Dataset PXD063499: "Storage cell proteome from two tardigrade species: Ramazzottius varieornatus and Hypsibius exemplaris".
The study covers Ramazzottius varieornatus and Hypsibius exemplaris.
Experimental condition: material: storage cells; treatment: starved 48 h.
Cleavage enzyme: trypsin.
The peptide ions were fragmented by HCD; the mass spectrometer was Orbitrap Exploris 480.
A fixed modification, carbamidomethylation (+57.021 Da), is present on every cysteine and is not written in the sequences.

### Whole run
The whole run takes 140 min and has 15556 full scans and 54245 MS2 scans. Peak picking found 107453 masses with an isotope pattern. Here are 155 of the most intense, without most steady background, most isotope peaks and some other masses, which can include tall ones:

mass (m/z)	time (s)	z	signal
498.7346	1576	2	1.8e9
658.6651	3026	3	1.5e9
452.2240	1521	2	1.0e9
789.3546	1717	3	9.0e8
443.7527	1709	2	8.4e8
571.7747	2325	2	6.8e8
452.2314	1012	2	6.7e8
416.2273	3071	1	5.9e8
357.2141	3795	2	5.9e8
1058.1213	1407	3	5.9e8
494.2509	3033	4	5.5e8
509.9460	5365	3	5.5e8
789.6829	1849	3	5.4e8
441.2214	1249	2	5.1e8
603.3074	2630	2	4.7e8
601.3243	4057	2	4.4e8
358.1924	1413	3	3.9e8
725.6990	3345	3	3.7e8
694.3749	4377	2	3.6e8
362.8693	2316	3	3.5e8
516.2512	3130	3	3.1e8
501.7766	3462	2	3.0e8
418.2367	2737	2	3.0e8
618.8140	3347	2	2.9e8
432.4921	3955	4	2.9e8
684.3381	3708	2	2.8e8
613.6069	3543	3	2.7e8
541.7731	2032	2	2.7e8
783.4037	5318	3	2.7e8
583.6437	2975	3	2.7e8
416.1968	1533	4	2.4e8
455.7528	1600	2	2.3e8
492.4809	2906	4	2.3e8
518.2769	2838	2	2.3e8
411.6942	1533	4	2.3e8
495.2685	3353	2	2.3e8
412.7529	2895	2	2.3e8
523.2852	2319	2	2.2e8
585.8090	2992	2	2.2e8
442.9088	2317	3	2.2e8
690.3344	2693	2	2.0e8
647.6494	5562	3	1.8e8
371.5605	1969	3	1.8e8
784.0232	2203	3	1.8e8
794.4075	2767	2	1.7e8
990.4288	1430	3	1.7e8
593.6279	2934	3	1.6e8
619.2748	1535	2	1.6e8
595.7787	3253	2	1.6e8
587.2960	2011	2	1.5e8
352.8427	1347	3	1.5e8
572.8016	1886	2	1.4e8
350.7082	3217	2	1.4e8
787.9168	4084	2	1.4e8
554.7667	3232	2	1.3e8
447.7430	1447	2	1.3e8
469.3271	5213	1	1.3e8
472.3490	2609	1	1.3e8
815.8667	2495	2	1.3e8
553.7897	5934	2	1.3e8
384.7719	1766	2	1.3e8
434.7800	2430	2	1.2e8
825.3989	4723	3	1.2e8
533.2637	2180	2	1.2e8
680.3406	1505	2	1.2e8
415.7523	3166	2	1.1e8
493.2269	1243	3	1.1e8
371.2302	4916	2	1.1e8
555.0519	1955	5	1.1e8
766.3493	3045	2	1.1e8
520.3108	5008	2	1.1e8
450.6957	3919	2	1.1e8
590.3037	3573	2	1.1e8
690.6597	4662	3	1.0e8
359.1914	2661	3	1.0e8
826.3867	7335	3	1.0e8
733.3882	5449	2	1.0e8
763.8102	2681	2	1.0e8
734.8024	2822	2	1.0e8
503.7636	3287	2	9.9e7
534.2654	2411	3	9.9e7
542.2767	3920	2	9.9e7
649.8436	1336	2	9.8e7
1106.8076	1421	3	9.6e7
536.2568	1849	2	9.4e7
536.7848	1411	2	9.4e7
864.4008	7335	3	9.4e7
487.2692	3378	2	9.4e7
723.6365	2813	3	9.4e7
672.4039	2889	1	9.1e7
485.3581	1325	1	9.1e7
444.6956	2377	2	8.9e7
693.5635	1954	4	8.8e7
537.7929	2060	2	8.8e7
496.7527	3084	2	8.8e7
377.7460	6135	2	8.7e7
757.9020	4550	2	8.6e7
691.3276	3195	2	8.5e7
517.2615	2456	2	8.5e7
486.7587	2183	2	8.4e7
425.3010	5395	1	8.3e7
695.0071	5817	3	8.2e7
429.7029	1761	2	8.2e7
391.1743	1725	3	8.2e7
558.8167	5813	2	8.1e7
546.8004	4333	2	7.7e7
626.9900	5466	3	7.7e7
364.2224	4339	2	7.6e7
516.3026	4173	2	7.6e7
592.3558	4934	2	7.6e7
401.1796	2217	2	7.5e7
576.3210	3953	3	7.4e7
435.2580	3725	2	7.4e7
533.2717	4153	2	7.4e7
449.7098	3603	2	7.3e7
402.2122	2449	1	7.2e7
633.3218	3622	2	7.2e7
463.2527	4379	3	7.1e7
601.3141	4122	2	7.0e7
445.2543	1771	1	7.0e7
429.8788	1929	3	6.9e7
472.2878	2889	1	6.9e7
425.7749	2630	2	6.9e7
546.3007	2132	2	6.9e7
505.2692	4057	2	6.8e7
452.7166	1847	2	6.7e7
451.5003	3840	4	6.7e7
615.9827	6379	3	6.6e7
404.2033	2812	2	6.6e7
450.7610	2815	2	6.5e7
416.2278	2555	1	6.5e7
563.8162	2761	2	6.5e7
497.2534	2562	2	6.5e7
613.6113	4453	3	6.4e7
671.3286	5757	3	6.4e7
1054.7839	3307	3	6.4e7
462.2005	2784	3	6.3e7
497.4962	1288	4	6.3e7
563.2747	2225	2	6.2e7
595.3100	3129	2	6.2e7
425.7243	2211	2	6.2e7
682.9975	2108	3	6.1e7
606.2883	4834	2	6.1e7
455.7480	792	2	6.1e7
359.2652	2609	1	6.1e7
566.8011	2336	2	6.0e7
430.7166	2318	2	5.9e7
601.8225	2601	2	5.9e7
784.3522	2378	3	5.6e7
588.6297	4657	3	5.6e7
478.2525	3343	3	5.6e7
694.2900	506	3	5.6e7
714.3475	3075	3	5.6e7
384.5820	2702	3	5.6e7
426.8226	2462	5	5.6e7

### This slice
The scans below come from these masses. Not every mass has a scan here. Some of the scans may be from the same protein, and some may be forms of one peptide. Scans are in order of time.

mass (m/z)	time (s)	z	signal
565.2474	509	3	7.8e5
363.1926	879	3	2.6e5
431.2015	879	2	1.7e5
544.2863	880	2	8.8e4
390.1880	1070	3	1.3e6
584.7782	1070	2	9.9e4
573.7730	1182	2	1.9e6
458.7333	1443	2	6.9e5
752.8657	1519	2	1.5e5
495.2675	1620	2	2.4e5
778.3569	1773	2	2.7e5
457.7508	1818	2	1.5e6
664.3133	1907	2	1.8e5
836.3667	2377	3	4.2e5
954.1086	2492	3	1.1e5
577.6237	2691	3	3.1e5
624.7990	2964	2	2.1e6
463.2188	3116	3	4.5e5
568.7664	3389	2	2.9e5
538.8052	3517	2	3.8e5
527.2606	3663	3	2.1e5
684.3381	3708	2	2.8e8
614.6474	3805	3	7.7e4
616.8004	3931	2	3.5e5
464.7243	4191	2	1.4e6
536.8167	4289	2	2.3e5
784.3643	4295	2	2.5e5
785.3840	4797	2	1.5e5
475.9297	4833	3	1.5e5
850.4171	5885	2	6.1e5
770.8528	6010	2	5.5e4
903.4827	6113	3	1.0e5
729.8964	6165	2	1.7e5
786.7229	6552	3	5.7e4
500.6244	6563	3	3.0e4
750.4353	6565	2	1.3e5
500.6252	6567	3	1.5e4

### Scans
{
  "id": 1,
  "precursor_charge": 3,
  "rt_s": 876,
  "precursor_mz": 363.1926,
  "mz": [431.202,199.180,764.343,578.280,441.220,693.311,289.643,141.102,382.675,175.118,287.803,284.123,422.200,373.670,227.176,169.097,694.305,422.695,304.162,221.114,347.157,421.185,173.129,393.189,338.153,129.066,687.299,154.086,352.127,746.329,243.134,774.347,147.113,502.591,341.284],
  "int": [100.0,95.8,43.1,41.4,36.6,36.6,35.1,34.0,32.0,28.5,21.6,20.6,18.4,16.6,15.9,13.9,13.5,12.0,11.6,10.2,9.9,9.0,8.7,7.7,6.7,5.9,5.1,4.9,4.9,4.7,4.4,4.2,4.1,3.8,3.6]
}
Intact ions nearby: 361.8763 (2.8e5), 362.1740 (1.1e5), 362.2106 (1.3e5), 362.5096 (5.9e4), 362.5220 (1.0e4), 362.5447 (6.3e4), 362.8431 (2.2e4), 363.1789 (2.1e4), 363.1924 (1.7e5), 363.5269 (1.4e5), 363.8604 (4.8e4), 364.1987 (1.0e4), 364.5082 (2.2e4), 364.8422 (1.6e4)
Peptide candidates:
* ILPADHHER (0.99)
From: Glutathione S-transferase omega (RvY_04766-1, A0A1D1USR7)
Matched peaks: 175.118 (y1); 304.162 (y2); 441.220 (y3); 221.114 (y3^2); 578.280 (y4); 289.643 (y4^2); 693.311 (y5); 347.157 (y5^2); 764.343 (y6); 382.675 (y6^2); 431.202 (y7^2); 287.803 (y7^3); 227.176 (b2); 338.153 (y5-18^2); 746.329 (y6-18); 373.670 (y6-18^2); 422.200 (y7-18^2); 199.180 (a2); 141.102 (int(PA-28)); 169.097 (int(PA)); 284.123 (int(PAD)); 421.185 (int(PADH))

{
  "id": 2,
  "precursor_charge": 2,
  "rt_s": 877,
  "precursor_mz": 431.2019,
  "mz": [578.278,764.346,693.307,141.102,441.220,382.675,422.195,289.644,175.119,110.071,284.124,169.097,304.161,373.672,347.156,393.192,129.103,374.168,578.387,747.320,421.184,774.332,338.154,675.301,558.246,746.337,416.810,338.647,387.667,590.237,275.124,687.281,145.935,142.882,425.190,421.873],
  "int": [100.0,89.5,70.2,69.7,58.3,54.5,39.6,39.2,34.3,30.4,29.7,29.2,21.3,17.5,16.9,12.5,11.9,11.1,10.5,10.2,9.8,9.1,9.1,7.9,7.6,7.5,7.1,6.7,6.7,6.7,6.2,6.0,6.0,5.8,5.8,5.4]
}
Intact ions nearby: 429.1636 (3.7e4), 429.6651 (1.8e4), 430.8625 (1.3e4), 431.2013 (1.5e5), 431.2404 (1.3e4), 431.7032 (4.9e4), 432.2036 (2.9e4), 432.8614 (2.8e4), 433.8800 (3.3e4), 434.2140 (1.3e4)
Relative to scan 1, the neutral mass is about 226.17 Da lighter. The two peak together, so the shorter may have broken off the longer in the ion source. The peaks in common include scan 1's y2, y3, y4, y4^2, y5, y5^2, y6 and y6^2.
Peptide candidates:
* PADHHER (0.99)
From: Glutathione S-transferase omega (RvY_04766-1, A0A1D1USR7)
Matched peaks: 175.119 (y1); 304.161 (y2); 441.220 (y3); 578.278 (y4); 289.644 (y4^2); 693.307 (y5); 347.156 (y5^2); 764.346 (y6); 382.675 (y6^2); 169.097 (b2); 284.124 (b3); 421.184 (b4); 558.246 (b5); 687.281 (b6); 675.301 (y5-18); 338.154 (y5-18^2); 338.647 (y5-17^2); 746.337 (y6-18); 747.320 (y6-17); 373.672 (y6-18^2); 141.102 (a2); 422.195 (precursor-18^2); 275.124 (int(HH)); 110.071 (Imm-H)

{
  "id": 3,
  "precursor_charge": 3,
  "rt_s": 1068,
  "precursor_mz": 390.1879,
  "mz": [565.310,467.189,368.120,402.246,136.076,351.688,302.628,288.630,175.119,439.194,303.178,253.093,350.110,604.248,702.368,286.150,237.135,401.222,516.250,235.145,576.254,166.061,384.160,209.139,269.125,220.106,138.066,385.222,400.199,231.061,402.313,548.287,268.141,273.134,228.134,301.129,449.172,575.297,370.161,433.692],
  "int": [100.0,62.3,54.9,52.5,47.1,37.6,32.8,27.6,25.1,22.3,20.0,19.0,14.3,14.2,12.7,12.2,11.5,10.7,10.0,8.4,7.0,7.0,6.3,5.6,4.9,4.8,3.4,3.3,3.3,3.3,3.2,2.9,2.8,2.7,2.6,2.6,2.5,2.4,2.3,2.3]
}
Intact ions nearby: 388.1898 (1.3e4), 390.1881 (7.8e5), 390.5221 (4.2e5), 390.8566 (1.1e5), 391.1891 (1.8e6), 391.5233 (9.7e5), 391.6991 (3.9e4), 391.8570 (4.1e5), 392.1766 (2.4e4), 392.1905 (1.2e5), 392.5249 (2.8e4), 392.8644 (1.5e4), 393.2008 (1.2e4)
Peptide candidates:
* HDDVHYVQR (0.99)
From: Papilin (RvY_11503, A0A1D1VGD8)
Matched peaks: 175.119 (y1); 303.178 (y2); 402.246 (y3); 565.310 (y4); 702.368 (y5); 351.688 (y5^2); 401.222 (y6^2); 516.250 (y8^2); 253.093 (b2); 368.120 (b3); 467.189 (b4); 604.248 (b5); 302.628 (b5^2); 384.160 (b6^2); 433.692 (b7^2); 286.150 (y2-17); 385.222 (y3-17); 548.287 (y4-17); 350.110 (b3-18); 439.194 (a4); 576.254 (a5); 209.139 (int(VH-28)); 228.134 (int(VQ)); 231.061 (int(DD)); 237.135 (int(VH)); 273.134 (int(HY-28)); 301.129 (int(HY)); 400.199 (int(VHY)); 136.076 (Imm-Y)

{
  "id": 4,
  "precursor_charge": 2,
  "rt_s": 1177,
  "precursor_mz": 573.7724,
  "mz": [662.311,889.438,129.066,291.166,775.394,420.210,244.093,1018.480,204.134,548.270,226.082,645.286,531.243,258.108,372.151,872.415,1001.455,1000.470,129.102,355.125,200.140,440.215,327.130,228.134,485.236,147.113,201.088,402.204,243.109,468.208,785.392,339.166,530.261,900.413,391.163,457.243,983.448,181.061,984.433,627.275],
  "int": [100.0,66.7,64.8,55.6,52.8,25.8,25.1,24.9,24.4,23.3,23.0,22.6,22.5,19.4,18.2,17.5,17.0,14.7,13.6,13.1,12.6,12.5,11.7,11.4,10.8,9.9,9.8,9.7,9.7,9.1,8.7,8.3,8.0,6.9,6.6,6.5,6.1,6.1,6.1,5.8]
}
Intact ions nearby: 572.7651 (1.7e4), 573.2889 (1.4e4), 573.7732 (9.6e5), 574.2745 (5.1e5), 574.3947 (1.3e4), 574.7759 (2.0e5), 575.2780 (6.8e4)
Peptide candidates:
* GAENLNQESGK (0.99)
From: Papilin (RvY_11503, A0A1D1VGD8)
Matched peaks: 147.113 (y1); 204.134 (y2); 291.166 (y3); 420.210 (y4); 548.270 (y5); 662.311 (y6); 775.394 (y7); 889.438 (y8); 1018.480 (y9); 129.066 (b2); 258.108 (b3); 372.151 (b4); 485.236 (b5); 129.102 (y1-18); 530.261 (y5-18); 531.243 (y5-17); 645.286 (y6-17); 872.415 (y8-17); 1000.470 (y9-18); 1001.455 (y9-17); 355.125 (b4-17); 468.208 (b5-17); 457.243 (a5); 200.140 (int(NL-28)); 201.088 (int(AE)); 226.082 (int(EN-18)); 228.134 (int(NL)); 243.109 (int(NQ)); 244.093 (int(EN))

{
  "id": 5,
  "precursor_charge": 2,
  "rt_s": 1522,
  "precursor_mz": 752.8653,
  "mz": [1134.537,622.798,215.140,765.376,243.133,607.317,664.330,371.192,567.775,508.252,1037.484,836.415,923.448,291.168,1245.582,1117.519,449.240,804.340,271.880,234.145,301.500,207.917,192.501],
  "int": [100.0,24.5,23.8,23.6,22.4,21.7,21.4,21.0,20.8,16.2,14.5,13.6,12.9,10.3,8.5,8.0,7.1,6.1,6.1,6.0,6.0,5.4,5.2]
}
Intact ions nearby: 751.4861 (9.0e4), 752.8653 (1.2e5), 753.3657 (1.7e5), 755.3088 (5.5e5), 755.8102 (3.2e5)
Peptide candidates:
* IEQPNSATGSASAGSK (0.99)
From: UPAR/Ly6 domain-containing protein (RvY_06740-1, A0A1D1V507)
Matched peaks: 234.145 (y2); 291.168 (y3); 449.240 (y5); 664.330 (y8); 765.376 (y9); 836.415 (y10); 923.448 (y11); 1037.484 (y12); 1134.537 (y13); 567.775 (y13^2); 243.133 (b2); 371.192 (b3); 1117.519 (y13-17); 1245.582 (y14-17); 622.798 (y14-18^2); 215.140 (a2)

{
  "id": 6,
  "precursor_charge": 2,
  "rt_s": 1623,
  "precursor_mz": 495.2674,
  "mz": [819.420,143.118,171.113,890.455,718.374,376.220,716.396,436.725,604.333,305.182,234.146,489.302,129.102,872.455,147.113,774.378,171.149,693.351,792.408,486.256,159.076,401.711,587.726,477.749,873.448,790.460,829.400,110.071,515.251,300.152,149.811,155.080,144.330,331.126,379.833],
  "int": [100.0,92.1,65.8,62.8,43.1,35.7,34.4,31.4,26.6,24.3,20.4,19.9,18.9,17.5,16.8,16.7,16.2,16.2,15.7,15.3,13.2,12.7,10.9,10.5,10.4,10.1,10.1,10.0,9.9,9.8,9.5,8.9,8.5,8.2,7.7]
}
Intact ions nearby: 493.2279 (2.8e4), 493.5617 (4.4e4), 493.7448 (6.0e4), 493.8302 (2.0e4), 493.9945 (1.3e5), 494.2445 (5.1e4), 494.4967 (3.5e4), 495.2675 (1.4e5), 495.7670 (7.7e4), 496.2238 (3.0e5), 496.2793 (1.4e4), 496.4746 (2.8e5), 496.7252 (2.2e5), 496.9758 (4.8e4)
Peptide candidates:
* VATNDLAASK (0.99)
From: Acylamino-acid-releasing enzyme (RvY_07427-1, A0A1D1V751)
Matched peaks: 147.113 (y1); 234.146 (y2); 305.182 (y3); 376.220 (y4); 489.302 (y5); 604.333 (y6); 718.374 (y7); 819.420 (y8); 890.455 (y9); 171.113 (b2); 129.102 (y1-18); 872.455 (y9-18); 436.725 (y9-18^2); 143.118 (a2); 486.256 (precursor-18^2); 159.076 (int(AS)); 331.126 (int(TND))

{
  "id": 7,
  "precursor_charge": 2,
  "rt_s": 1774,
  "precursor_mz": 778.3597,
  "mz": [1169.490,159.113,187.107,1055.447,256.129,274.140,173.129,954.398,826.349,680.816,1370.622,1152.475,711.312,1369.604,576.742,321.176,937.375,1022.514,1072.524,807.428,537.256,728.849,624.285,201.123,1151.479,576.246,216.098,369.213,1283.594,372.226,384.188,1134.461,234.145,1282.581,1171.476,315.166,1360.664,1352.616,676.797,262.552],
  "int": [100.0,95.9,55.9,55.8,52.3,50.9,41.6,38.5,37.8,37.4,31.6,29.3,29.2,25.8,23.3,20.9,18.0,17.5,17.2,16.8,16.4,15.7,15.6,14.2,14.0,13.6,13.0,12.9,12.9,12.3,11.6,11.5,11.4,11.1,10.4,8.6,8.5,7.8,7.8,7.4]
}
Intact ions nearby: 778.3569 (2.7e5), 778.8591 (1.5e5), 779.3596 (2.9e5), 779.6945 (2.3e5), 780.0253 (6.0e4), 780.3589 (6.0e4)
Peptide candidates:
* SVSINTQDSSSESSK (0.99)
From: UPAR/Ly6 domain-containing protein (RvY_06740-1, A0A1D1V507)
Matched peaks: 234.145 (y2); 321.176 (y3); 537.256 (y5); 624.285 (y6); 711.312 (y7); 826.349 (y8); 954.398 (y9); 1055.447 (y10); 1169.490 (y11); 1282.581 (y12); 1369.604 (y13); 187.107 (b2); 274.140 (b3); 937.375 (y9-17); 1151.479 (y11-18); 1152.475 (y11-17); 576.246 (y11-18^2); 576.742 (y11-17^2); 676.797 (y13-17^2); 256.129 (b3-18); 369.213 (b4-18); 159.113 (a2); 173.129 (int(SI-28)); 201.123 (int(SI)); 216.098 (int(NT)); 315.166 (int(SIN)); 1283.594 (y12 iso1)

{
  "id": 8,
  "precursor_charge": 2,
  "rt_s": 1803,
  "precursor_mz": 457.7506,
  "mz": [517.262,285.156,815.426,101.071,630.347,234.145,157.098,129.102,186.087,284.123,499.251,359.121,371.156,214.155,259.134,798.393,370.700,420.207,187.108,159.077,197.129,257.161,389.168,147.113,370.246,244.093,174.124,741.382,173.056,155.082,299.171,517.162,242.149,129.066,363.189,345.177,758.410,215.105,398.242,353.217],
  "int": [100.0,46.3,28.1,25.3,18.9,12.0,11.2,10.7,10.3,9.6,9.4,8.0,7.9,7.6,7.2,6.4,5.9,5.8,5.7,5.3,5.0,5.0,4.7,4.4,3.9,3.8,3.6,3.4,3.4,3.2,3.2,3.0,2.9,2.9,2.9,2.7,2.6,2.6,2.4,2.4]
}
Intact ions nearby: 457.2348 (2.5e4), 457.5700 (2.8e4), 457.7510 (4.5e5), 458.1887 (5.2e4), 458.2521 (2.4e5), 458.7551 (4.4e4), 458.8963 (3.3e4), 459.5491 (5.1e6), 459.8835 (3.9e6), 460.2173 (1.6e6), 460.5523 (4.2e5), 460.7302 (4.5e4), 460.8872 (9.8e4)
Peptide candidates:
* VGQIPGESK (0.99)
From: Glutathione S-transferase omega (RvY_04766-1, A0A1D1USR7)
Matched peaks: 147.113 (y1); 234.145 (y2); 363.189 (y3); 420.207 (y4); 517.262 (y5); 259.134 (y5^2); 630.347 (y6); 758.410 (y7); 815.426 (y8); 157.098 (b2); 285.156 (b3); 398.242 (b4); 345.177 (y3-18); 499.251 (y5-18); 741.382 (y7-17); 370.700 (y7-18^2); 798.393 (y8-17); 129.102 (a2); 257.161 (a3); 370.246 (a4); 155.082 (int(PG)); 186.087 (int(GQ)); 214.155 (int(QI-28)); 242.149 (int(QI)); 284.123 (int(PGE)); 299.171 (int(GQI)); 371.156 (int(PGES)); 101.071 (Imm-Q)

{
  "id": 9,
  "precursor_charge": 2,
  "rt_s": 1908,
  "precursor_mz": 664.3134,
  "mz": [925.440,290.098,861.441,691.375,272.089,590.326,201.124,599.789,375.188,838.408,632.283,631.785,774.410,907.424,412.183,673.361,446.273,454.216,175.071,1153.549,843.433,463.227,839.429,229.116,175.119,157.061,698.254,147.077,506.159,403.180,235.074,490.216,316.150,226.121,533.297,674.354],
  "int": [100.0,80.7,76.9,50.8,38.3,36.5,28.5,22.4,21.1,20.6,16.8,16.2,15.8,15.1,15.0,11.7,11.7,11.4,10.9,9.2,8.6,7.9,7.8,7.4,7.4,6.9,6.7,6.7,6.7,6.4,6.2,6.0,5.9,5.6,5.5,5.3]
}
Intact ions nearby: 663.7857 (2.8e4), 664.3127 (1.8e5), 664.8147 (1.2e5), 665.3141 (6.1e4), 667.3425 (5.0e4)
Peptide candidates:
* SSDISM[+15.9949]TGSATVR (0.99)
From: LRAT domain-containing protein (RvY_14594-1, A0A1D1VTI9)
Matched peaks: 175.119 (y1); 446.273 (y4); 533.297 (y5); 590.326 (y6); 691.375 (y7); 838.408 (y8); 925.440 (y9); 463.227 (y9^2); 1153.549 (y11); 175.071 (b2); 290.098 (b3); 403.180 (b4); 490.216 (b5); 673.361 (y7-18); 674.354 (y7-17); 774.410 (y8-64); 861.441 (y9-64); 907.424 (y9-18); 454.216 (y9-18^2); 157.061 (b2-18); 272.089 (b3-18); 147.077 (a2); 375.188 (a4); 201.124 (int(IS)); 229.116 (int(DI)); 235.074 (int(SM[+15.9949])); 316.150 (int(SDI))

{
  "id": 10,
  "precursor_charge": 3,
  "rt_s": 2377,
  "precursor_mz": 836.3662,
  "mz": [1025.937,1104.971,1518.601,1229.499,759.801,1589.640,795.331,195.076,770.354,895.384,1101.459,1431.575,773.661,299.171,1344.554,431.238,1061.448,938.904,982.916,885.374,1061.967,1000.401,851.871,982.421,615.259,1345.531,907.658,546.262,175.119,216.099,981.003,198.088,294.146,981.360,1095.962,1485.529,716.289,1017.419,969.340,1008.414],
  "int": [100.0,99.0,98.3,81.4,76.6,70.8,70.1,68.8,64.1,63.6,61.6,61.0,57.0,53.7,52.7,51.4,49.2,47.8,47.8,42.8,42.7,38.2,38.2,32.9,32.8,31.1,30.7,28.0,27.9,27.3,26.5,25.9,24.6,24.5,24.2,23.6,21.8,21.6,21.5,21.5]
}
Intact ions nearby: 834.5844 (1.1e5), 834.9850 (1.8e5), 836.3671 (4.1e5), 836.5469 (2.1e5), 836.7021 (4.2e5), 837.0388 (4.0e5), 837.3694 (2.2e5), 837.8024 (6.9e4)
Peptide candidates:
* GLQSASSSSLASSDGATDDSHDQQR (0.99)
From: UPAR/Ly6 domain-containing protein (RvY_06740-1, A0A1D1V507)
Matched peaks: 175.119 (y1); 431.238 (y3); 546.262 (y4); 770.354 (y6); 885.374 (y7); 1000.401 (y8); 1101.459 (y9); 1229.499 (y11); 615.259 (y11^2); 1344.554 (y12); 1431.575 (y13); 716.289 (y13^2); 1518.601 (y14); 759.801 (y14^2); 1589.640 (y15); 795.331 (y15^2); 851.871 (y16^2); 895.384 (y17^2); 938.904 (y18^2); 982.421 (y19^2); 1025.937 (y20^2); 1061.448 (y21^2); 1104.971 (y22^2); 299.171 (b3); 1017.419 (y20-17^2); 1095.962 (y22-18^2); 198.088 (int(QS-18)); 216.099 (int(QS)); 982.916 (y19^2 iso1)

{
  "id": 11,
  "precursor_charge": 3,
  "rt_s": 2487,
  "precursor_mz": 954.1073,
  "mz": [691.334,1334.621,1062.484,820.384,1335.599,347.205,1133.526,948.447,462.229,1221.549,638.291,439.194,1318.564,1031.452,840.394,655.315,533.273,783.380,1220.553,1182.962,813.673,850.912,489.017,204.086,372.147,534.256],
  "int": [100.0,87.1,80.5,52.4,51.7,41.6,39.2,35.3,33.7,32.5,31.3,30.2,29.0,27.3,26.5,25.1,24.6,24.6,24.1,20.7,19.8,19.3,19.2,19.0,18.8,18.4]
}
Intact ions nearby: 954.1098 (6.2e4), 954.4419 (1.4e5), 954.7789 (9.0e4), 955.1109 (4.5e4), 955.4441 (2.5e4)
Peptide candidates: unknown

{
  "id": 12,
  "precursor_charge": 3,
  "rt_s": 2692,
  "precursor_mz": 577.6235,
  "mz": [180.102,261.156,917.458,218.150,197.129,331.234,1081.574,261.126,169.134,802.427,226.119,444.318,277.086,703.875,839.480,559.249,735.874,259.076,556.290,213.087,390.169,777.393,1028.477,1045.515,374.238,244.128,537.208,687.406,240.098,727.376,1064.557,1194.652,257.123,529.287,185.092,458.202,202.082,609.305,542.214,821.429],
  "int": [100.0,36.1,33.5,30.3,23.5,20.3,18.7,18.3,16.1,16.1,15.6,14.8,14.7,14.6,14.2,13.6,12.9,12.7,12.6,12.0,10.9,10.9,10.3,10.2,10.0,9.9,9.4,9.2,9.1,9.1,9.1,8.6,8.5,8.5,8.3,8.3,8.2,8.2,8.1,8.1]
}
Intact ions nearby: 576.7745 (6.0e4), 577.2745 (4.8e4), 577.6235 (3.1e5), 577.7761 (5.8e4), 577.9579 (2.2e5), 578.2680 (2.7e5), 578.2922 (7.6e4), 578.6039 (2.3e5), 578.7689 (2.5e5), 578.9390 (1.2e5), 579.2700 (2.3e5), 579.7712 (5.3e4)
Peptide candidates:
* LM[+15.9949]EM[+15.9949]INQTNHLINK (0.99)
From: PCI domain-containing protein (RvY_15653-1, A0A1D1VVN6)
Matched peaks: 261.156 (y2); 374.238 (y3); 839.480 (y7); 1081.574 (y9); 1194.652 (y10); 735.874 (y12^2); 261.126 (b2); 390.169 (b3); 537.208 (b4); 244.128 (y2-17); 1064.557 (y9-17); 703.875 (y12-64^2); 197.129 (b2-64); 556.290 (precursor-64^3); 458.202 (int(NQTN))

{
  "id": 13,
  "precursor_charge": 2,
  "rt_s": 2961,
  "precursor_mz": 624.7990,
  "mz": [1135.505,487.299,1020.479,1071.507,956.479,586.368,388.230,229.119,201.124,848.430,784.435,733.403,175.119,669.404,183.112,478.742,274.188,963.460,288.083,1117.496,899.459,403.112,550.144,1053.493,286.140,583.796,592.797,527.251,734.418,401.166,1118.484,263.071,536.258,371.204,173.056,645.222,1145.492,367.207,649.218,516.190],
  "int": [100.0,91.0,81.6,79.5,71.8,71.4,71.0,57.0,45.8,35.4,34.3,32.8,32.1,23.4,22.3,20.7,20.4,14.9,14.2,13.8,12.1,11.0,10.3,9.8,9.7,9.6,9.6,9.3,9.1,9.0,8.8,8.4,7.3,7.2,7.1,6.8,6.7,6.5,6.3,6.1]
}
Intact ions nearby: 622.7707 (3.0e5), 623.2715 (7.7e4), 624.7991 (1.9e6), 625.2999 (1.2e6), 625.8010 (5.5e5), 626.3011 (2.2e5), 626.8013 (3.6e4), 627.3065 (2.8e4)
Peptide candidates:
* IDGDDM[+15.9949]VVNVR (0.99)
From: Papilin (RvY_11503, A0A1D1VGD8)
Matched peaks: 175.119 (y1); 274.188 (y2); 388.230 (y3); 487.299 (y4); 586.368 (y5); 733.403 (y6); 367.207 (y6^2); 848.430 (y7); 963.460 (y8); 1020.479 (y9); 1135.505 (y10); 229.119 (b2); 286.140 (b3); 401.166 (b4); 516.190 (b5); 371.204 (y3-17); 669.404 (y6-64); 784.435 (y7-64); 899.459 (y8-64); 956.479 (y9-64); 1071.507 (y10-64); 1117.496 (y10-18); 1118.484 (y10-17); 645.222 (b6-18); 201.124 (a2); 592.797 (precursor-64^2); 173.056 (int(DG)); 263.071 (int(DM[+15.9949])); 288.083 (int(DGD)); 403.112 (int(DGDD))

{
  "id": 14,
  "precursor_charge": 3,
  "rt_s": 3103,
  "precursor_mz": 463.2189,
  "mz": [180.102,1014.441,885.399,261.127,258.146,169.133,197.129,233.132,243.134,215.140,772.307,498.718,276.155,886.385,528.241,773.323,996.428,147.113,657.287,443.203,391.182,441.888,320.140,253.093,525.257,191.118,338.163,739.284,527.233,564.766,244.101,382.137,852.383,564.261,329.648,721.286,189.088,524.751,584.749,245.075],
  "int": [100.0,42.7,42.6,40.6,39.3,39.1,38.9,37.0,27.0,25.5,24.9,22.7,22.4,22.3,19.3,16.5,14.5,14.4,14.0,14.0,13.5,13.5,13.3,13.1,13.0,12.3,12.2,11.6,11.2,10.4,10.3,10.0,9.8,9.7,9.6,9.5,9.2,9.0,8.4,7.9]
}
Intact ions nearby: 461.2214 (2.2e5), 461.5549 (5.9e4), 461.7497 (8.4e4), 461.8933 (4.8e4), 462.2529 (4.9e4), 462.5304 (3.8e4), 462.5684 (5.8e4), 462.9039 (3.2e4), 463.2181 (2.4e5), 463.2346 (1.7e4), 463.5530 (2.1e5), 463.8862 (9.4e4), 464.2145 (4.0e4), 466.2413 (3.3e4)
Peptide candidates:
* LM[+15.9949]IELDEHDEK (0.99)
From: PCI domain-containing protein (RvY_15653-1, A0A1D1VVN6)
Matched peaks: 147.113 (y1); 276.155 (y2); 391.182 (y3); 528.241 (y4); 657.287 (y5); 772.307 (y6); 885.399 (y7); 443.203 (y7^2); 1014.441 (y8); 564.261 (y9^2); 261.127 (b2); 258.146 (y2-18); 320.140 (y5-18^2); 996.428 (y8-18); 498.718 (y8-18^2); 197.129 (b2-64); 233.132 (a2); 441.888 (precursor-64^3); 215.140 (int(IE-28)); 243.134 (int(IE)); 245.075 (int(DE)); 253.093 (int(HD)); 382.137 (int(DEH)); 564.766 (y9^2 iso1)

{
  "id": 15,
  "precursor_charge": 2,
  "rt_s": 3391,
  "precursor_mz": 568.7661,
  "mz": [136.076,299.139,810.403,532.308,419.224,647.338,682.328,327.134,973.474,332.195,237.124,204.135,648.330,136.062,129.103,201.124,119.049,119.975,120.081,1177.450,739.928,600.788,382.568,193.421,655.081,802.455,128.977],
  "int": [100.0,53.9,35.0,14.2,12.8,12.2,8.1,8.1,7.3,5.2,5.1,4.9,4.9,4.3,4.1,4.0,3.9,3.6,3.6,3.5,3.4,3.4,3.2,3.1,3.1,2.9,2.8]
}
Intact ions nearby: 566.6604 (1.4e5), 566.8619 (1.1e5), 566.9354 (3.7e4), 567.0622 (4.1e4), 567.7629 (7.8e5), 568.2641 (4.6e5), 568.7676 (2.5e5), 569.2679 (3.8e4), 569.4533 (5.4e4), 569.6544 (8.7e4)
Peptide candidates:
* YYYDISQGK (0.99)
From: Papilin (RvY_11503, A0A1D1VGD8)
Matched peaks: 204.135 (y2); 332.195 (y3); 419.224 (y4); 532.308 (y5); 647.338 (y6); 810.403 (y7); 973.474 (y8); 327.134 (b2); 129.103 (y1-18); 299.139 (a2); 201.124 (int(IS)); 136.076 (Imm-Y)

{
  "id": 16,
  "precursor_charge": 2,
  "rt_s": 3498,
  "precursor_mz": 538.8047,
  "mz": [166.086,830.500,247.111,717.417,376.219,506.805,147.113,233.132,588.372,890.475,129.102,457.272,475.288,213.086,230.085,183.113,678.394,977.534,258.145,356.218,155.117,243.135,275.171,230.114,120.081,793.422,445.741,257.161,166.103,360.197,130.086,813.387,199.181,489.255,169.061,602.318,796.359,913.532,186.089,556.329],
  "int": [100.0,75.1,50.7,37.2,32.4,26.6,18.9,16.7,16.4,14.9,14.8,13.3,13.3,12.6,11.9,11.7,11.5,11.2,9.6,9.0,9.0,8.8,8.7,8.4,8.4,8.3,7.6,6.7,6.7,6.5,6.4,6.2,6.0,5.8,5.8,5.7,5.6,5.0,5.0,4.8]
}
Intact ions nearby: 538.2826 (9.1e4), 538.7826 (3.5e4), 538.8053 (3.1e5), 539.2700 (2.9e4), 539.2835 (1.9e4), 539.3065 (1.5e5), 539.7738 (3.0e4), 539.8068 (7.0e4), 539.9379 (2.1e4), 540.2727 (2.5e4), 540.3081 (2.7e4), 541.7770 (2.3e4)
Peptide candidates:
* VM[+15.9949]IELVTQK (0.99)
From: Glutathione S-transferase omega (RvY_04766-1, A0A1D1USR7)
Matched peaks: 147.113 (y1); 275.171 (y2); 376.219 (y3); 475.288 (y4); 588.372 (y5); 717.417 (y6); 830.500 (y7); 977.534 (y8); 247.111 (b2); 360.197 (b3); 602.318 (b5); 129.102 (y1-18); 130.086 (y1-17); 257.161 (y2-18); 258.145 (y2-17); 913.532 (y8-64); 183.113 (b2-64); 506.805 (precursor-64^2); 230.114 (int(TQ)); 243.135 (int(IE)); 356.218 (int(IEL))

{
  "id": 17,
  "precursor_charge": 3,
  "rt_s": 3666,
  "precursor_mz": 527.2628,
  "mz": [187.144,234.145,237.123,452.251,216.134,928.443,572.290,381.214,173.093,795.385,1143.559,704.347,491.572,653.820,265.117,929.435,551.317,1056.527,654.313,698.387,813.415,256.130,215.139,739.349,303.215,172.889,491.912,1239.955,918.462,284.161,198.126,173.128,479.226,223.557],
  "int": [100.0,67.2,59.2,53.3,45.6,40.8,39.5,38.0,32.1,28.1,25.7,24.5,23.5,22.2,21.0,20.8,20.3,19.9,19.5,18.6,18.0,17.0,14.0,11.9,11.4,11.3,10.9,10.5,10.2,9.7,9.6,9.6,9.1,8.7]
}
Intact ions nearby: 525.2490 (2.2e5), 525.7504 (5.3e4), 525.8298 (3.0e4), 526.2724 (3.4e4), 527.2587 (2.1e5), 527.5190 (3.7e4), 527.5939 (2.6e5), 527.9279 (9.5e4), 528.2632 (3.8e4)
Peptide candidates:
* ATTYSKDDFVAFSK (0.90)
From: Glutathione S-transferase omega (RvY_04766-1, A0A1D1USR7)
Matched peaks: 234.145 (y2); 381.214 (y3); 452.251 (y4); 551.317 (y5); 698.387 (y6); 813.415 (y7); 928.443 (y8); 1143.559 (y10); 572.290 (y10^2); 653.820 (y11^2); 704.347 (y12^2); 173.093 (b2); 216.134 (y2-18); 256.130 (b3-18); 237.123 (int(TY-28)); 265.117 (int(TY))

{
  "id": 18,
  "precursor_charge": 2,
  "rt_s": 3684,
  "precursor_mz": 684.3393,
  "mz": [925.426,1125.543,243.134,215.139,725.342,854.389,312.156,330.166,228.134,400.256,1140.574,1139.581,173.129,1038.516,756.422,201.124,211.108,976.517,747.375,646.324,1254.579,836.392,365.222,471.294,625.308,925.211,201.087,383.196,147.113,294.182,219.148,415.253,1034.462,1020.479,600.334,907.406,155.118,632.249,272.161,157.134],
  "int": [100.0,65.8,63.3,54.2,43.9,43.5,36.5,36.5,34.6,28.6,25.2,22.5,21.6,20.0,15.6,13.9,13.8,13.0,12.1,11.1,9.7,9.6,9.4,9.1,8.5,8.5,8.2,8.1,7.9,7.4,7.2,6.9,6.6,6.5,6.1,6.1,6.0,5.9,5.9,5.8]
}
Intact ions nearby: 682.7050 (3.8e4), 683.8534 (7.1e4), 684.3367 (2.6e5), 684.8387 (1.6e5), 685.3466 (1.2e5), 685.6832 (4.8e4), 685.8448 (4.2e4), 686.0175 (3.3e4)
Peptide candidates:
* LESIAEGSSEAFK (0.99)
From: Glutathione S-transferase omega (RvY_04766-1, A0A1D1USR7)
Matched peaks: 147.113 (y1); 294.182 (y2); 365.222 (y3); 725.342 (y7); 854.389 (y8); 925.426 (y9); 1038.516 (y10); 1125.543 (y11); 1254.579 (y12); 243.134 (b2); 330.166 (b3); 312.156 (b3-18); 215.139 (a2); 173.129 (int(SI-28)); 201.087 (int(AE)); 201.124 (int(SI)); 272.161 (int(SIA))

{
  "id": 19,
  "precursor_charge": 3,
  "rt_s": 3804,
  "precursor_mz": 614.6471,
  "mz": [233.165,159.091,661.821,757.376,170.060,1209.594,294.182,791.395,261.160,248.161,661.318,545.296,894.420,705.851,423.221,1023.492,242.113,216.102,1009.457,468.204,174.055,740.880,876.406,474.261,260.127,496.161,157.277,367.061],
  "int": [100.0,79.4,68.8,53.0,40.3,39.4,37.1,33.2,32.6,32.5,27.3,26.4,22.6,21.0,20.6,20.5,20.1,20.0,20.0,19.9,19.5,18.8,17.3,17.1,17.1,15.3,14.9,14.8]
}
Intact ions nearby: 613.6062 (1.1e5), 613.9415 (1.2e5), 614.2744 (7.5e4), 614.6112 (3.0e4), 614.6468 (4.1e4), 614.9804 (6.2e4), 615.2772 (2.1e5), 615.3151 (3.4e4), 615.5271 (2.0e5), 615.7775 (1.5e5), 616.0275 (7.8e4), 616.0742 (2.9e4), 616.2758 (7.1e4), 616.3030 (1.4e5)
Peptide candidates:
* IFTASISVEHPDAPETK (0.99)
From: START domain-containing protein (RvY_09968-1, A0A1D1VDK9)
Matched peaks: 248.161 (y2); 474.261 (y4); 545.296 (y5); 757.376 (y7); 894.420 (y8); 1023.492 (y9); 1209.594 (y11); 661.821 (y12^2); 740.880 (y14^2); 791.395 (y15^2); 261.160 (b2); 876.406 (y8-18); 233.165 (a2); 242.113 (int(TAS-18)); 260.127 (int(TAS))

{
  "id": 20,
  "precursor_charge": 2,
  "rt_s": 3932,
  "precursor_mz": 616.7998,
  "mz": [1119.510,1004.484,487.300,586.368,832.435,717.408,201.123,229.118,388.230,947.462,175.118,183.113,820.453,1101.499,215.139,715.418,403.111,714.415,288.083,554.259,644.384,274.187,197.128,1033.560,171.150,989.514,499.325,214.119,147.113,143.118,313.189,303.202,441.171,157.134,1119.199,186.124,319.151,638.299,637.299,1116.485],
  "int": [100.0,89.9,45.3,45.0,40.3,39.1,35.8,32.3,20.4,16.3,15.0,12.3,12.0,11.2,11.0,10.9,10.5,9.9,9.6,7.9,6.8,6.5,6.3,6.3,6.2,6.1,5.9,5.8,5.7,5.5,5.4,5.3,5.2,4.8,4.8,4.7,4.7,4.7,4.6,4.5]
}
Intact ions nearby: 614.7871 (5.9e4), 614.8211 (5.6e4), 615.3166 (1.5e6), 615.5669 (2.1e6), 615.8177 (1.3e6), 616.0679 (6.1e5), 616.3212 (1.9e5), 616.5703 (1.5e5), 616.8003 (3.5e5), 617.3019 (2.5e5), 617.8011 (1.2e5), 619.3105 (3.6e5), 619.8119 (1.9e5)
Relative to scan 13, the neutral mass is about 16.00 Da lighter. Recurring here: that scan's b2, y1, y2, y3, y4 and y5. Moved by the same mass: scan 13's y6 to 717.408, y7 to 832.435, y8 to 947.462, y9 to 1004.484, y10 to 1119.510.
Peptide candidates:
* IDGDDMVVNVR (0.99)
From: Papilin (RvY_11503, A0A1D1VGD8)
Matched peaks: 175.118 (y1); 274.187 (y2); 388.230 (y3); 487.300 (y4); 586.368 (y5); 717.408 (y6); 832.435 (y7); 947.462 (y8); 1004.484 (y9); 1119.510 (y10); 229.118 (b2); 1101.499 (y10-18); 201.123 (a2); 186.124 (int(VN-28)); 214.119 (int(VN)); 288.083 (int(DGD)); 313.189 (int(VVN)); 403.111 (int(DGDD))
Likely interfering peptide: HSTDLTASSSAGLSSQTIAGSPVGVK, charge 4, m/z 615.31; its peaks: 147.113 (y1); 303.202 (y3); 441.171 (b4); 499.325 (y5); 554.259 (b5); 714.415 (y8)

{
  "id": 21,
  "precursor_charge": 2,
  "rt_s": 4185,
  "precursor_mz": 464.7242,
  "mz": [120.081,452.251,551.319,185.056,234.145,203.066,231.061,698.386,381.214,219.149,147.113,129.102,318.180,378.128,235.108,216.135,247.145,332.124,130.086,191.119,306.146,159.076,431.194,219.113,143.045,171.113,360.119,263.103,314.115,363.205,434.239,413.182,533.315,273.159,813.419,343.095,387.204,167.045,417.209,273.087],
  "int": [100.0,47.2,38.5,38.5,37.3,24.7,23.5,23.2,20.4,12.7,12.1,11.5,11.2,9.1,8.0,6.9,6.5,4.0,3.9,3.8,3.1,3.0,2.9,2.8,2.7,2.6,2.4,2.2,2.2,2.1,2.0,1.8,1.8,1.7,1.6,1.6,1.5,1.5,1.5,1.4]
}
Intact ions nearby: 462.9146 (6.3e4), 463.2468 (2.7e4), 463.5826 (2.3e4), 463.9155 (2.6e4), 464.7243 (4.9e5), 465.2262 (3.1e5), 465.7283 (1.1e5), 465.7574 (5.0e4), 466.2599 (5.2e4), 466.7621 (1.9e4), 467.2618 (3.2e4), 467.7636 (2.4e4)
Compared with scan 17, the neutral mass is about 651.33 Da lighter. Recurring here: scan 17's y2, y3, y4, y5, y6 and y7.
Peptide candidates:
* DDFVAFSK (0.99)
From: Glutathione S-transferase omega (RvY_04766-1, A0A1D1USR7)
Matched peaks: 147.113 (y1); 234.145 (y2); 381.214 (y3); 452.251 (y4); 551.319 (y5); 698.386 (y6); 813.419 (y7); 231.061 (b2); 378.128 (b3); 129.102 (y1-18); 130.086 (y1-17); 216.135 (y2-18); 363.205 (y3-18); 434.239 (y4-18); 360.119 (b3-18); 203.066 (a2); 171.113 (int(VA)); 191.119 (int(AF-28)); 219.113 (int(AF)); 219.149 (int(FV-28)); 235.108 (int(FS)); 247.145 (int(FV)); 263.103 (int(DF)); 306.146 (int(AFS)); 318.180 (int(FVA)); 120.081 (Imm-F)

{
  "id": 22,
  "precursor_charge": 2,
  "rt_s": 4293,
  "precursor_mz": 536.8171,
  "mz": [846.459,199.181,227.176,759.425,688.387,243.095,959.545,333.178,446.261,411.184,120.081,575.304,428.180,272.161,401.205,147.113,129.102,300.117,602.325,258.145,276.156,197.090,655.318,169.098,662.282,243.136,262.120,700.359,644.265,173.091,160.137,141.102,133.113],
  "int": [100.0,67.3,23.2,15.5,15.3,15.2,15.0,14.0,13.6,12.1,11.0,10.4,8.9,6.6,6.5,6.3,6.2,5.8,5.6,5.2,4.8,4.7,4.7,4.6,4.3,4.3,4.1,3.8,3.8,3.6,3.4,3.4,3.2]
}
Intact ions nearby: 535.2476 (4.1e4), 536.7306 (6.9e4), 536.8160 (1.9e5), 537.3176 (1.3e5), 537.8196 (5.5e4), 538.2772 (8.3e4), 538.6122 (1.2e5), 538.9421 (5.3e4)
Peptide candidates:
* LLSAIELGEK (0.99)
From: Prefoldin subunit 3 (RvY_09070-1, A0A1D1V816)
Matched peaks: 147.113 (y1); 276.156 (y2); 333.178 (y3); 446.261 (y4); 575.304 (y5); 688.387 (y6); 759.425 (y7); 846.459 (y8); 959.545 (y9); 227.176 (b2); 129.102 (y1-18); 258.145 (y2-18); 199.181 (a2); 243.136 (int(IE)); 272.161 (int(LSA)); 401.205 (int(SAIE))

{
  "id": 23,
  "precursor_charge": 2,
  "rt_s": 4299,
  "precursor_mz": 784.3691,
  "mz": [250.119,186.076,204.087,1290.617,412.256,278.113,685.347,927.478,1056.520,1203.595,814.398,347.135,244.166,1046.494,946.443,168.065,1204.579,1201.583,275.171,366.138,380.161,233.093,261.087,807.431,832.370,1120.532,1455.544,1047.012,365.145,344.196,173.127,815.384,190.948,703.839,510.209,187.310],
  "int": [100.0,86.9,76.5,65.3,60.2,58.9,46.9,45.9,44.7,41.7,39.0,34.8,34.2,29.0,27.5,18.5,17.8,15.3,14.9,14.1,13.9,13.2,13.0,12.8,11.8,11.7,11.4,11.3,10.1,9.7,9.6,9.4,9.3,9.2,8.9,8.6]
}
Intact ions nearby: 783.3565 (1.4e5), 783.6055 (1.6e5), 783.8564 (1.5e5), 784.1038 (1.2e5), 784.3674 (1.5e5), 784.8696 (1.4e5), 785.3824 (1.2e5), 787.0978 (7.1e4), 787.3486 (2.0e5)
Peptide candidates:
* NYSFELEGSEPAPK (0.99)
From: NADH dehydrogenase [ubiquinone] 1 beta subcomplex subunit 8, mitochondrial (RvY_14006-1, A0A1D1VPX5)
Matched peaks: 244.166 (y2); 412.256 (y4); 685.347 (y7); 814.398 (y8); 927.478 (y9); 1056.520 (y10); 1203.595 (y11); 1290.617 (y12); 278.113 (b2); 365.145 (b3); 261.087 (b2-17); 347.135 (b3-18); 250.119 (a2)

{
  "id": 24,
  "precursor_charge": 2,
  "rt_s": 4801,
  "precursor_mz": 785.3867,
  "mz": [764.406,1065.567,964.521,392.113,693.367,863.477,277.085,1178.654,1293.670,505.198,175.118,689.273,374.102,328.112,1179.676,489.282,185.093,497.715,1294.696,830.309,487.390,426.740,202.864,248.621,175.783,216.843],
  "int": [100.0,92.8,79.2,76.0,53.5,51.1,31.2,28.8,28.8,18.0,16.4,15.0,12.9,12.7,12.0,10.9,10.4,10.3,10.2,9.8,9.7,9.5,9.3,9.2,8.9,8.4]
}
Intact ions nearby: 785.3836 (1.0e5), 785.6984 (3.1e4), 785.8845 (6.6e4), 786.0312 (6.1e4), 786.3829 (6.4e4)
Peptide candidates:
* M[+15.9949]EDLTTVAGFSQVR (0.99)
From: LRAT domain-containing protein (RvY_14594-1, A0A1D1VTI9)
Matched peaks: 175.118 (y1); 489.282 (y4); 693.367 (y6); 764.406 (y7); 863.477 (y8); 964.521 (y9); 1065.567 (y10); 1178.654 (y11); 1293.670 (y12); 277.085 (b2); 392.113 (b3); 505.198 (b4); 328.112 (b3-64); 374.102 (b3-18); 689.273 (b6-18)

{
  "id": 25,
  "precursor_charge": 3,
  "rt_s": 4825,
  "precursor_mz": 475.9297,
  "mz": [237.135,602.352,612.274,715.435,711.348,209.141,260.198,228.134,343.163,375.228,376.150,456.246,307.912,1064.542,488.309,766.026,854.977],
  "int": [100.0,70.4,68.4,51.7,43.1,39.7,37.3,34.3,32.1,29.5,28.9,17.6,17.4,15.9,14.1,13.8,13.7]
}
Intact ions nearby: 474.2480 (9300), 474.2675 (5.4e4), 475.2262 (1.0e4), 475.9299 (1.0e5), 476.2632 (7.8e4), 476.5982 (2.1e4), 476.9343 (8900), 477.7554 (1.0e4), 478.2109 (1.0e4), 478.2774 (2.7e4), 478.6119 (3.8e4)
Peptide candidates:
* HVPYDVINIDLK (0.99)
From: Glutathione S-transferase omega (RvY_04766-1, A0A1D1USR7)
Matched peaks: 260.198 (y2); 375.228 (y3); 488.309 (y4); 602.352 (y5); 715.435 (y6); 237.135 (b2); 612.274 (b5); 711.348 (b6); 209.141 (a2); 228.134 (int(IN)); 343.163 (int(NID)); 376.150 (int(PYD)); 456.246 (int(INID))

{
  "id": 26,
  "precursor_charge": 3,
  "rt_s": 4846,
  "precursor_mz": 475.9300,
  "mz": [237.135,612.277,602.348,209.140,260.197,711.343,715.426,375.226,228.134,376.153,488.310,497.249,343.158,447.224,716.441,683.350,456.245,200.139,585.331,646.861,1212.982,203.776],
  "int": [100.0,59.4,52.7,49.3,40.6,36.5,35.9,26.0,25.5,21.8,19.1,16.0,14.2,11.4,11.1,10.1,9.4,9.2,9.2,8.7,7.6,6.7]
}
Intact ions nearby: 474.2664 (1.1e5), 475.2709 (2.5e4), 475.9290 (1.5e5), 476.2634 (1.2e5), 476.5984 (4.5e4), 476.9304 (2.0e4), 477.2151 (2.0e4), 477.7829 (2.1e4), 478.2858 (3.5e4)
The same precursor as scan 25 and at about the same time. Recurring here: that scan's b2, b5, b6, y2, y3, y4, y5 and y6.
Peptide candidates:
* HVPYDVINIDLK (0.99)
From: Glutathione S-transferase omega (RvY_04766-1, A0A1D1USR7)
Matched peaks: 260.197 (y2); 375.226 (y3); 488.310 (y4); 602.348 (y5); 715.426 (y6); 237.135 (b2); 497.249 (b4); 612.277 (b5); 711.343 (b6); 585.331 (y5-17); 209.140 (a2); 683.350 (a6); 200.139 (int(IN-28)); 228.134 (int(IN)); 376.153 (int(PYD)); 456.245 (int(INID))

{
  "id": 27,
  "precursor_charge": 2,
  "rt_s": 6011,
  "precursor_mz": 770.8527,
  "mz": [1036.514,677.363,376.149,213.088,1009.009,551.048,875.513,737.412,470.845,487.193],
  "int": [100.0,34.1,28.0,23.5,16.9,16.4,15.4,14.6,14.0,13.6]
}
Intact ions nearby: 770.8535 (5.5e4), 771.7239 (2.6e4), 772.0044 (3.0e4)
Peptide candidates:
* DPYEPFDYPELR (0.90)
From: NADH dehydrogenase [ubiquinone] 1 beta subcomplex subunit 8, mitochondrial (RvY_14006-1, A0A1D1VPX5)
Matched peaks: 677.363 (y5); 1036.514 (y8); 213.088 (b2); 376.149 (b3)

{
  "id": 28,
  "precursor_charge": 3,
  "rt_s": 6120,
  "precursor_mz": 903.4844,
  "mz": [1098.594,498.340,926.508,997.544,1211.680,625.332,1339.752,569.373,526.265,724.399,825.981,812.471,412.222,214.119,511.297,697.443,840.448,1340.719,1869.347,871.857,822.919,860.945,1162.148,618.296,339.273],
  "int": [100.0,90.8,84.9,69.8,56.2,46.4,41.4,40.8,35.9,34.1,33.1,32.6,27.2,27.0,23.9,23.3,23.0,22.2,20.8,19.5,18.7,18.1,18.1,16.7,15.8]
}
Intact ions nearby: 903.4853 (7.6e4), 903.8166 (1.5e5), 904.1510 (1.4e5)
Peptide candidates:
* VNPSQVVFTGPSGVQLTANDQAPLIR (0.99)
From: Uncharacterized protein (RvY_06075, A0A1D1UXB8)
Matched peaks: 498.340 (y4); 569.373 (y5); 697.443 (y6); 812.471 (y7); 926.508 (y8); 997.544 (y9); 1098.594 (y10); 1211.680 (y11); 1339.752 (y12); 840.448 (y16^2); 214.119 (b2); 526.265 (b5); 625.332 (b6); 724.399 (b7); 412.222 (int(PSQV))

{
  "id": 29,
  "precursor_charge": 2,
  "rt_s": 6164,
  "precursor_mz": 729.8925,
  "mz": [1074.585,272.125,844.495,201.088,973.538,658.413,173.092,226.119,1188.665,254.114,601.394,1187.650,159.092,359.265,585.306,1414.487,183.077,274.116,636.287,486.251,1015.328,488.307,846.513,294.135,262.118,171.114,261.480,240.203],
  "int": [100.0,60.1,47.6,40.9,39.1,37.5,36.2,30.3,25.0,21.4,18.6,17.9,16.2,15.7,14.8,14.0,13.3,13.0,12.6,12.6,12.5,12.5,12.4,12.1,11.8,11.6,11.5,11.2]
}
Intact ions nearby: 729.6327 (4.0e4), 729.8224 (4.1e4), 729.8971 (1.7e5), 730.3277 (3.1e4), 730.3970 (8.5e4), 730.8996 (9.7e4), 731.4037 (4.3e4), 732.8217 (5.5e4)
Peptide candidates:
* EAALTEWGIEVIK (0.99)
From: Acylamino-acid-releasing enzyme (RvY_07427-1, A0A1D1V751)
Matched peaks: 359.265 (y3); 488.307 (y4); 601.394 (y5); 658.413 (y6); 844.495 (y7); 973.538 (y8); 1074.585 (y9); 201.088 (b2); 272.125 (b3); 486.251 (b5); 183.077 (b2-18); 254.114 (b3-18); 173.092 (a2); 171.114 (int(GI)); 159.092 (Imm-W)

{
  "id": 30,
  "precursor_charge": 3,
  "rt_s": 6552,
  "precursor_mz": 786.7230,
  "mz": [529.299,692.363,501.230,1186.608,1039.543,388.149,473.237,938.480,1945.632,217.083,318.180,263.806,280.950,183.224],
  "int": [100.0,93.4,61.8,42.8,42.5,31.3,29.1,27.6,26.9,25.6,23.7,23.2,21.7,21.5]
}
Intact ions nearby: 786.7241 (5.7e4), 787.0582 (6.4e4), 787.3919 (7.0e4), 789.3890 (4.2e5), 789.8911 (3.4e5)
Peptide candidates:
* SEGNIPASSETVFTFVYPGVEK (0.90)
From: START domain-containing protein (RvY_09968-1, A0A1D1VDK9)
Matched peaks: 529.299 (y5); 692.363 (y6); 938.480 (y8); 1039.543 (y9); 1186.608 (y10); 217.083 (b2); 388.149 (b4); 501.230 (b5); 473.237 (a5)

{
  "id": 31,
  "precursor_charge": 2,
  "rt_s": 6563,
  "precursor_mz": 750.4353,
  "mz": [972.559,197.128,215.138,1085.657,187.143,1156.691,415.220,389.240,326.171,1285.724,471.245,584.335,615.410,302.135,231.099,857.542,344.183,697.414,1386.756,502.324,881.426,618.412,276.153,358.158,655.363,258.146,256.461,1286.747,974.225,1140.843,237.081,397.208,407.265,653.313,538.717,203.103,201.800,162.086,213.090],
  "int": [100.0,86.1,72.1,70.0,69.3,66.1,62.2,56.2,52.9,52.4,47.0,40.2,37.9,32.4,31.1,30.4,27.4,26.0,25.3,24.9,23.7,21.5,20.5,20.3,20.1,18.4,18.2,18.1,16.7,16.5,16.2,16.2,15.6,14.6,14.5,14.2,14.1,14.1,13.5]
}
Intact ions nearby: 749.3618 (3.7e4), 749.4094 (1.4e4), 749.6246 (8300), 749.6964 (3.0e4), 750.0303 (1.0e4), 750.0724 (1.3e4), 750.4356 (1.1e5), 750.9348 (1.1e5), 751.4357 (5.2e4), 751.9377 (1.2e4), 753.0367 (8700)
Peptide candidates:
* LTEAIDELLIIEK (0.99)
From: PCI domain-containing protein (RvY_15653-1, A0A1D1VVN6)
Matched peaks: 276.153 (y2); 389.240 (y3); 502.324 (y4); 615.410 (y5); 857.542 (y7); 972.559 (y8); 1085.657 (y9); 1156.691 (y10); 1285.724 (y11); 1386.756 (y12); 215.138 (b2); 344.183 (b3); 415.220 (b4); 258.146 (y2-18); 197.128 (b2-18); 326.171 (b3-18); 397.208 (b4-18); 187.143 (a2); 203.103 (int(TE-28)); 213.090 (int(TE-18)); 231.099 (int(TE)); 302.135 (int(TEA)); 471.245 (int(IDEL))

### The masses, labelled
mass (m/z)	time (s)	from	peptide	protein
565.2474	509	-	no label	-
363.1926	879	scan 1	ILPADHHER	Glutathione S-transferase omega (A0A1D1USR7)
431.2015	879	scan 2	PADHHER	Glutathione S-transferase omega (A0A1D1USR7)
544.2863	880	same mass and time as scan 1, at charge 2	ILPADHHER	Glutathione S-transferase omega (A0A1D1USR7)
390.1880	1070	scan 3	HDDVHYVQR	Papilin (A0A1D1VGD8)
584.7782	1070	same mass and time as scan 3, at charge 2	HDDVHYVQR	Papilin (A0A1D1VGD8)
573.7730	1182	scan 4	GAENLNQESGK	Papilin (A0A1D1VGD8)
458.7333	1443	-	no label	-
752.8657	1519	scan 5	IEQPNSATGSASAGSK	UPAR/Ly6 domain-containing protein (A0A1D1V507)
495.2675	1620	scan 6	VATNDLAASK	Acylamino-acid-releasing enzyme (A0A1D1V751)
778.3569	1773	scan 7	SVSINTQDSSSESSK	UPAR/Ly6 domain-containing protein (A0A1D1V507)
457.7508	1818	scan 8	VGQIPGESK	Glutathione S-transferase omega (A0A1D1USR7)
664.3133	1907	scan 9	SSDISM[+15.9949]TGSATVR	LRAT domain-containing protein (A0A1D1VTI9)
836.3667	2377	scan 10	GLQSASSSSLASSDGATDDSHDQQR	UPAR/Ly6 domain-containing protein (A0A1D1V507)
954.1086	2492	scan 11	no label	-
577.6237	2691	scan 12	LM[+15.9949]EM[+15.9949]INQTNHLINK	PCI domain-containing protein (A0A1D1VVN6)
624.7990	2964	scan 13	IDGDDM[+15.9949]VVNVR	Papilin (A0A1D1VGD8)
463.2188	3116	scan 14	LM[+15.9949]IELDEHDEK	PCI domain-containing protein (A0A1D1VVN6)
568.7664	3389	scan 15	YYYDISQGK	Papilin (A0A1D1VGD8)
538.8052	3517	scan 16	VM[+15.9949]IELVTQK	Glutathione S-transferase omega (A0A1D1USR7)
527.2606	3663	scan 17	ATTYSKDDFVAFSK	Glutathione S-transferase omega (A0A1D1USR7)
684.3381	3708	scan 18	LESIAEGSSEAFK	Glutathione S-transferase omega (A0A1D1USR7)
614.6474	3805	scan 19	IFTASISVEHPDAPETK	START domain-containing protein (A0A1D1VDK9)
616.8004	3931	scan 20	IDGDDMVVNVR	Papilin (A0A1D1VGD8)
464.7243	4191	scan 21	DDFVAFSK	Glutathione S-transferase omega (A0A1D1USR7)
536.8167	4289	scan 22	LLSAIELGEK	Prefoldin subunit 3 (A0A1D1V816)
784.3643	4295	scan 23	NYSFELEGSEPAPK	NADH dehydrogenase [ubiquinone] 1 beta subcomplex subunit 8, mitochondrial (A0A1D1VPX5)
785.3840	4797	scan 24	M[+15.9949]EDLTTVAGFSQVR	LRAT domain-containing protein (A0A1D1VTI9)
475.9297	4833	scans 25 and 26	HVPYDVINIDLK	Glutathione S-transferase omega (A0A1D1USR7)
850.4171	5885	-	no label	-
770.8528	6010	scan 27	DPYEPFDYPELR	NADH dehydrogenase [ubiquinone] 1 beta subcomplex subunit 8, mitochondrial (A0A1D1VPX5)
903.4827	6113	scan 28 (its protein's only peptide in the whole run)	VNPSQVVFTGPSGVQLTANDQAPLIR	Uncharacterized protein (A0A1D1UXB8) (rests on one peptide)
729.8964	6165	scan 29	EAALTEWGIEVIK	Acylamino-acid-releasing enzyme (A0A1D1V751)
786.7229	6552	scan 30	SEGNIPASSETVFTFVYPGVEK	START domain-containing protein (A0A1D1VDK9)
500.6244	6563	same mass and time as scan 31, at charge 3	LTEAIDELLIIEK	PCI domain-containing protein (A0A1D1VVN6)
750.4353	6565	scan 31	LTEAIDELLIIEK	PCI domain-containing protein (A0A1D1VVN6)
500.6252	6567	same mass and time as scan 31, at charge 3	LTEAIDELLIIEK	PCI domain-containing protein (A0A1D1VVN6)

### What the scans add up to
- Scans 1, 2, 8, 16, 17, 18, 21, 25 and 26: 8 peptides of Glutathione S-transferase omega (RvY_04766-1, A0A1D1USR7). These scans cover residues 26-34, 72-83, 129-137, 142-150, 203-215 and 239-252 of its 266 residues.
- Scans 3, 4, 13, 15 and 20: 4 peptides of Papilin (RvY_11503, A0A1D1VGD8). These scans cover residues 1443-1451, 1660-1668, 1711-1721 and 1745-1755 of its 1958 residues.
- Scans 5, 7 and 10: 3 peptides of UPAR/Ly6 domain-containing protein (RvY_06740-1, A0A1D1V507). These scans cover residues 270-285, 303-327 and 345-359 of its 672 residues.
- Scans 6 and 29: 2 peptides of Acylamino-acid-releasing enzyme (RvY_07427-1, A0A1D1V751). These scans cover residues 153-162 and 491-503 of its 763 residues.
- Scans 9 and 24: 2 peptides of LRAT domain-containing protein (RvY_14594-1, A0A1D1VTI9). These scans cover residues 116-142 of its 235 residues.
- Scans 12, 14 and 31: 3 peptides of PCI domain-containing protein (RvY_15653-1, A0A1D1VVN6). These scans cover residues 37-49, 226-236 and 433-446 of its 464 residues.
- Scans 19 and 30: 2 peptides of START domain-containing protein (RvY_09968-1, A0A1D1VDK9). These scans cover residues 50-71 and 127-143 of its 210 residues.
- Scans 23 and 27: 2 peptides of NADH dehydrogenase [ubiquinone] 1 beta subcomplex subunit 8, mitochondrial (RvY_14006-1, A0A1D1VPX5). These scans cover residues 90-101 and 185-198 of its 203 residues.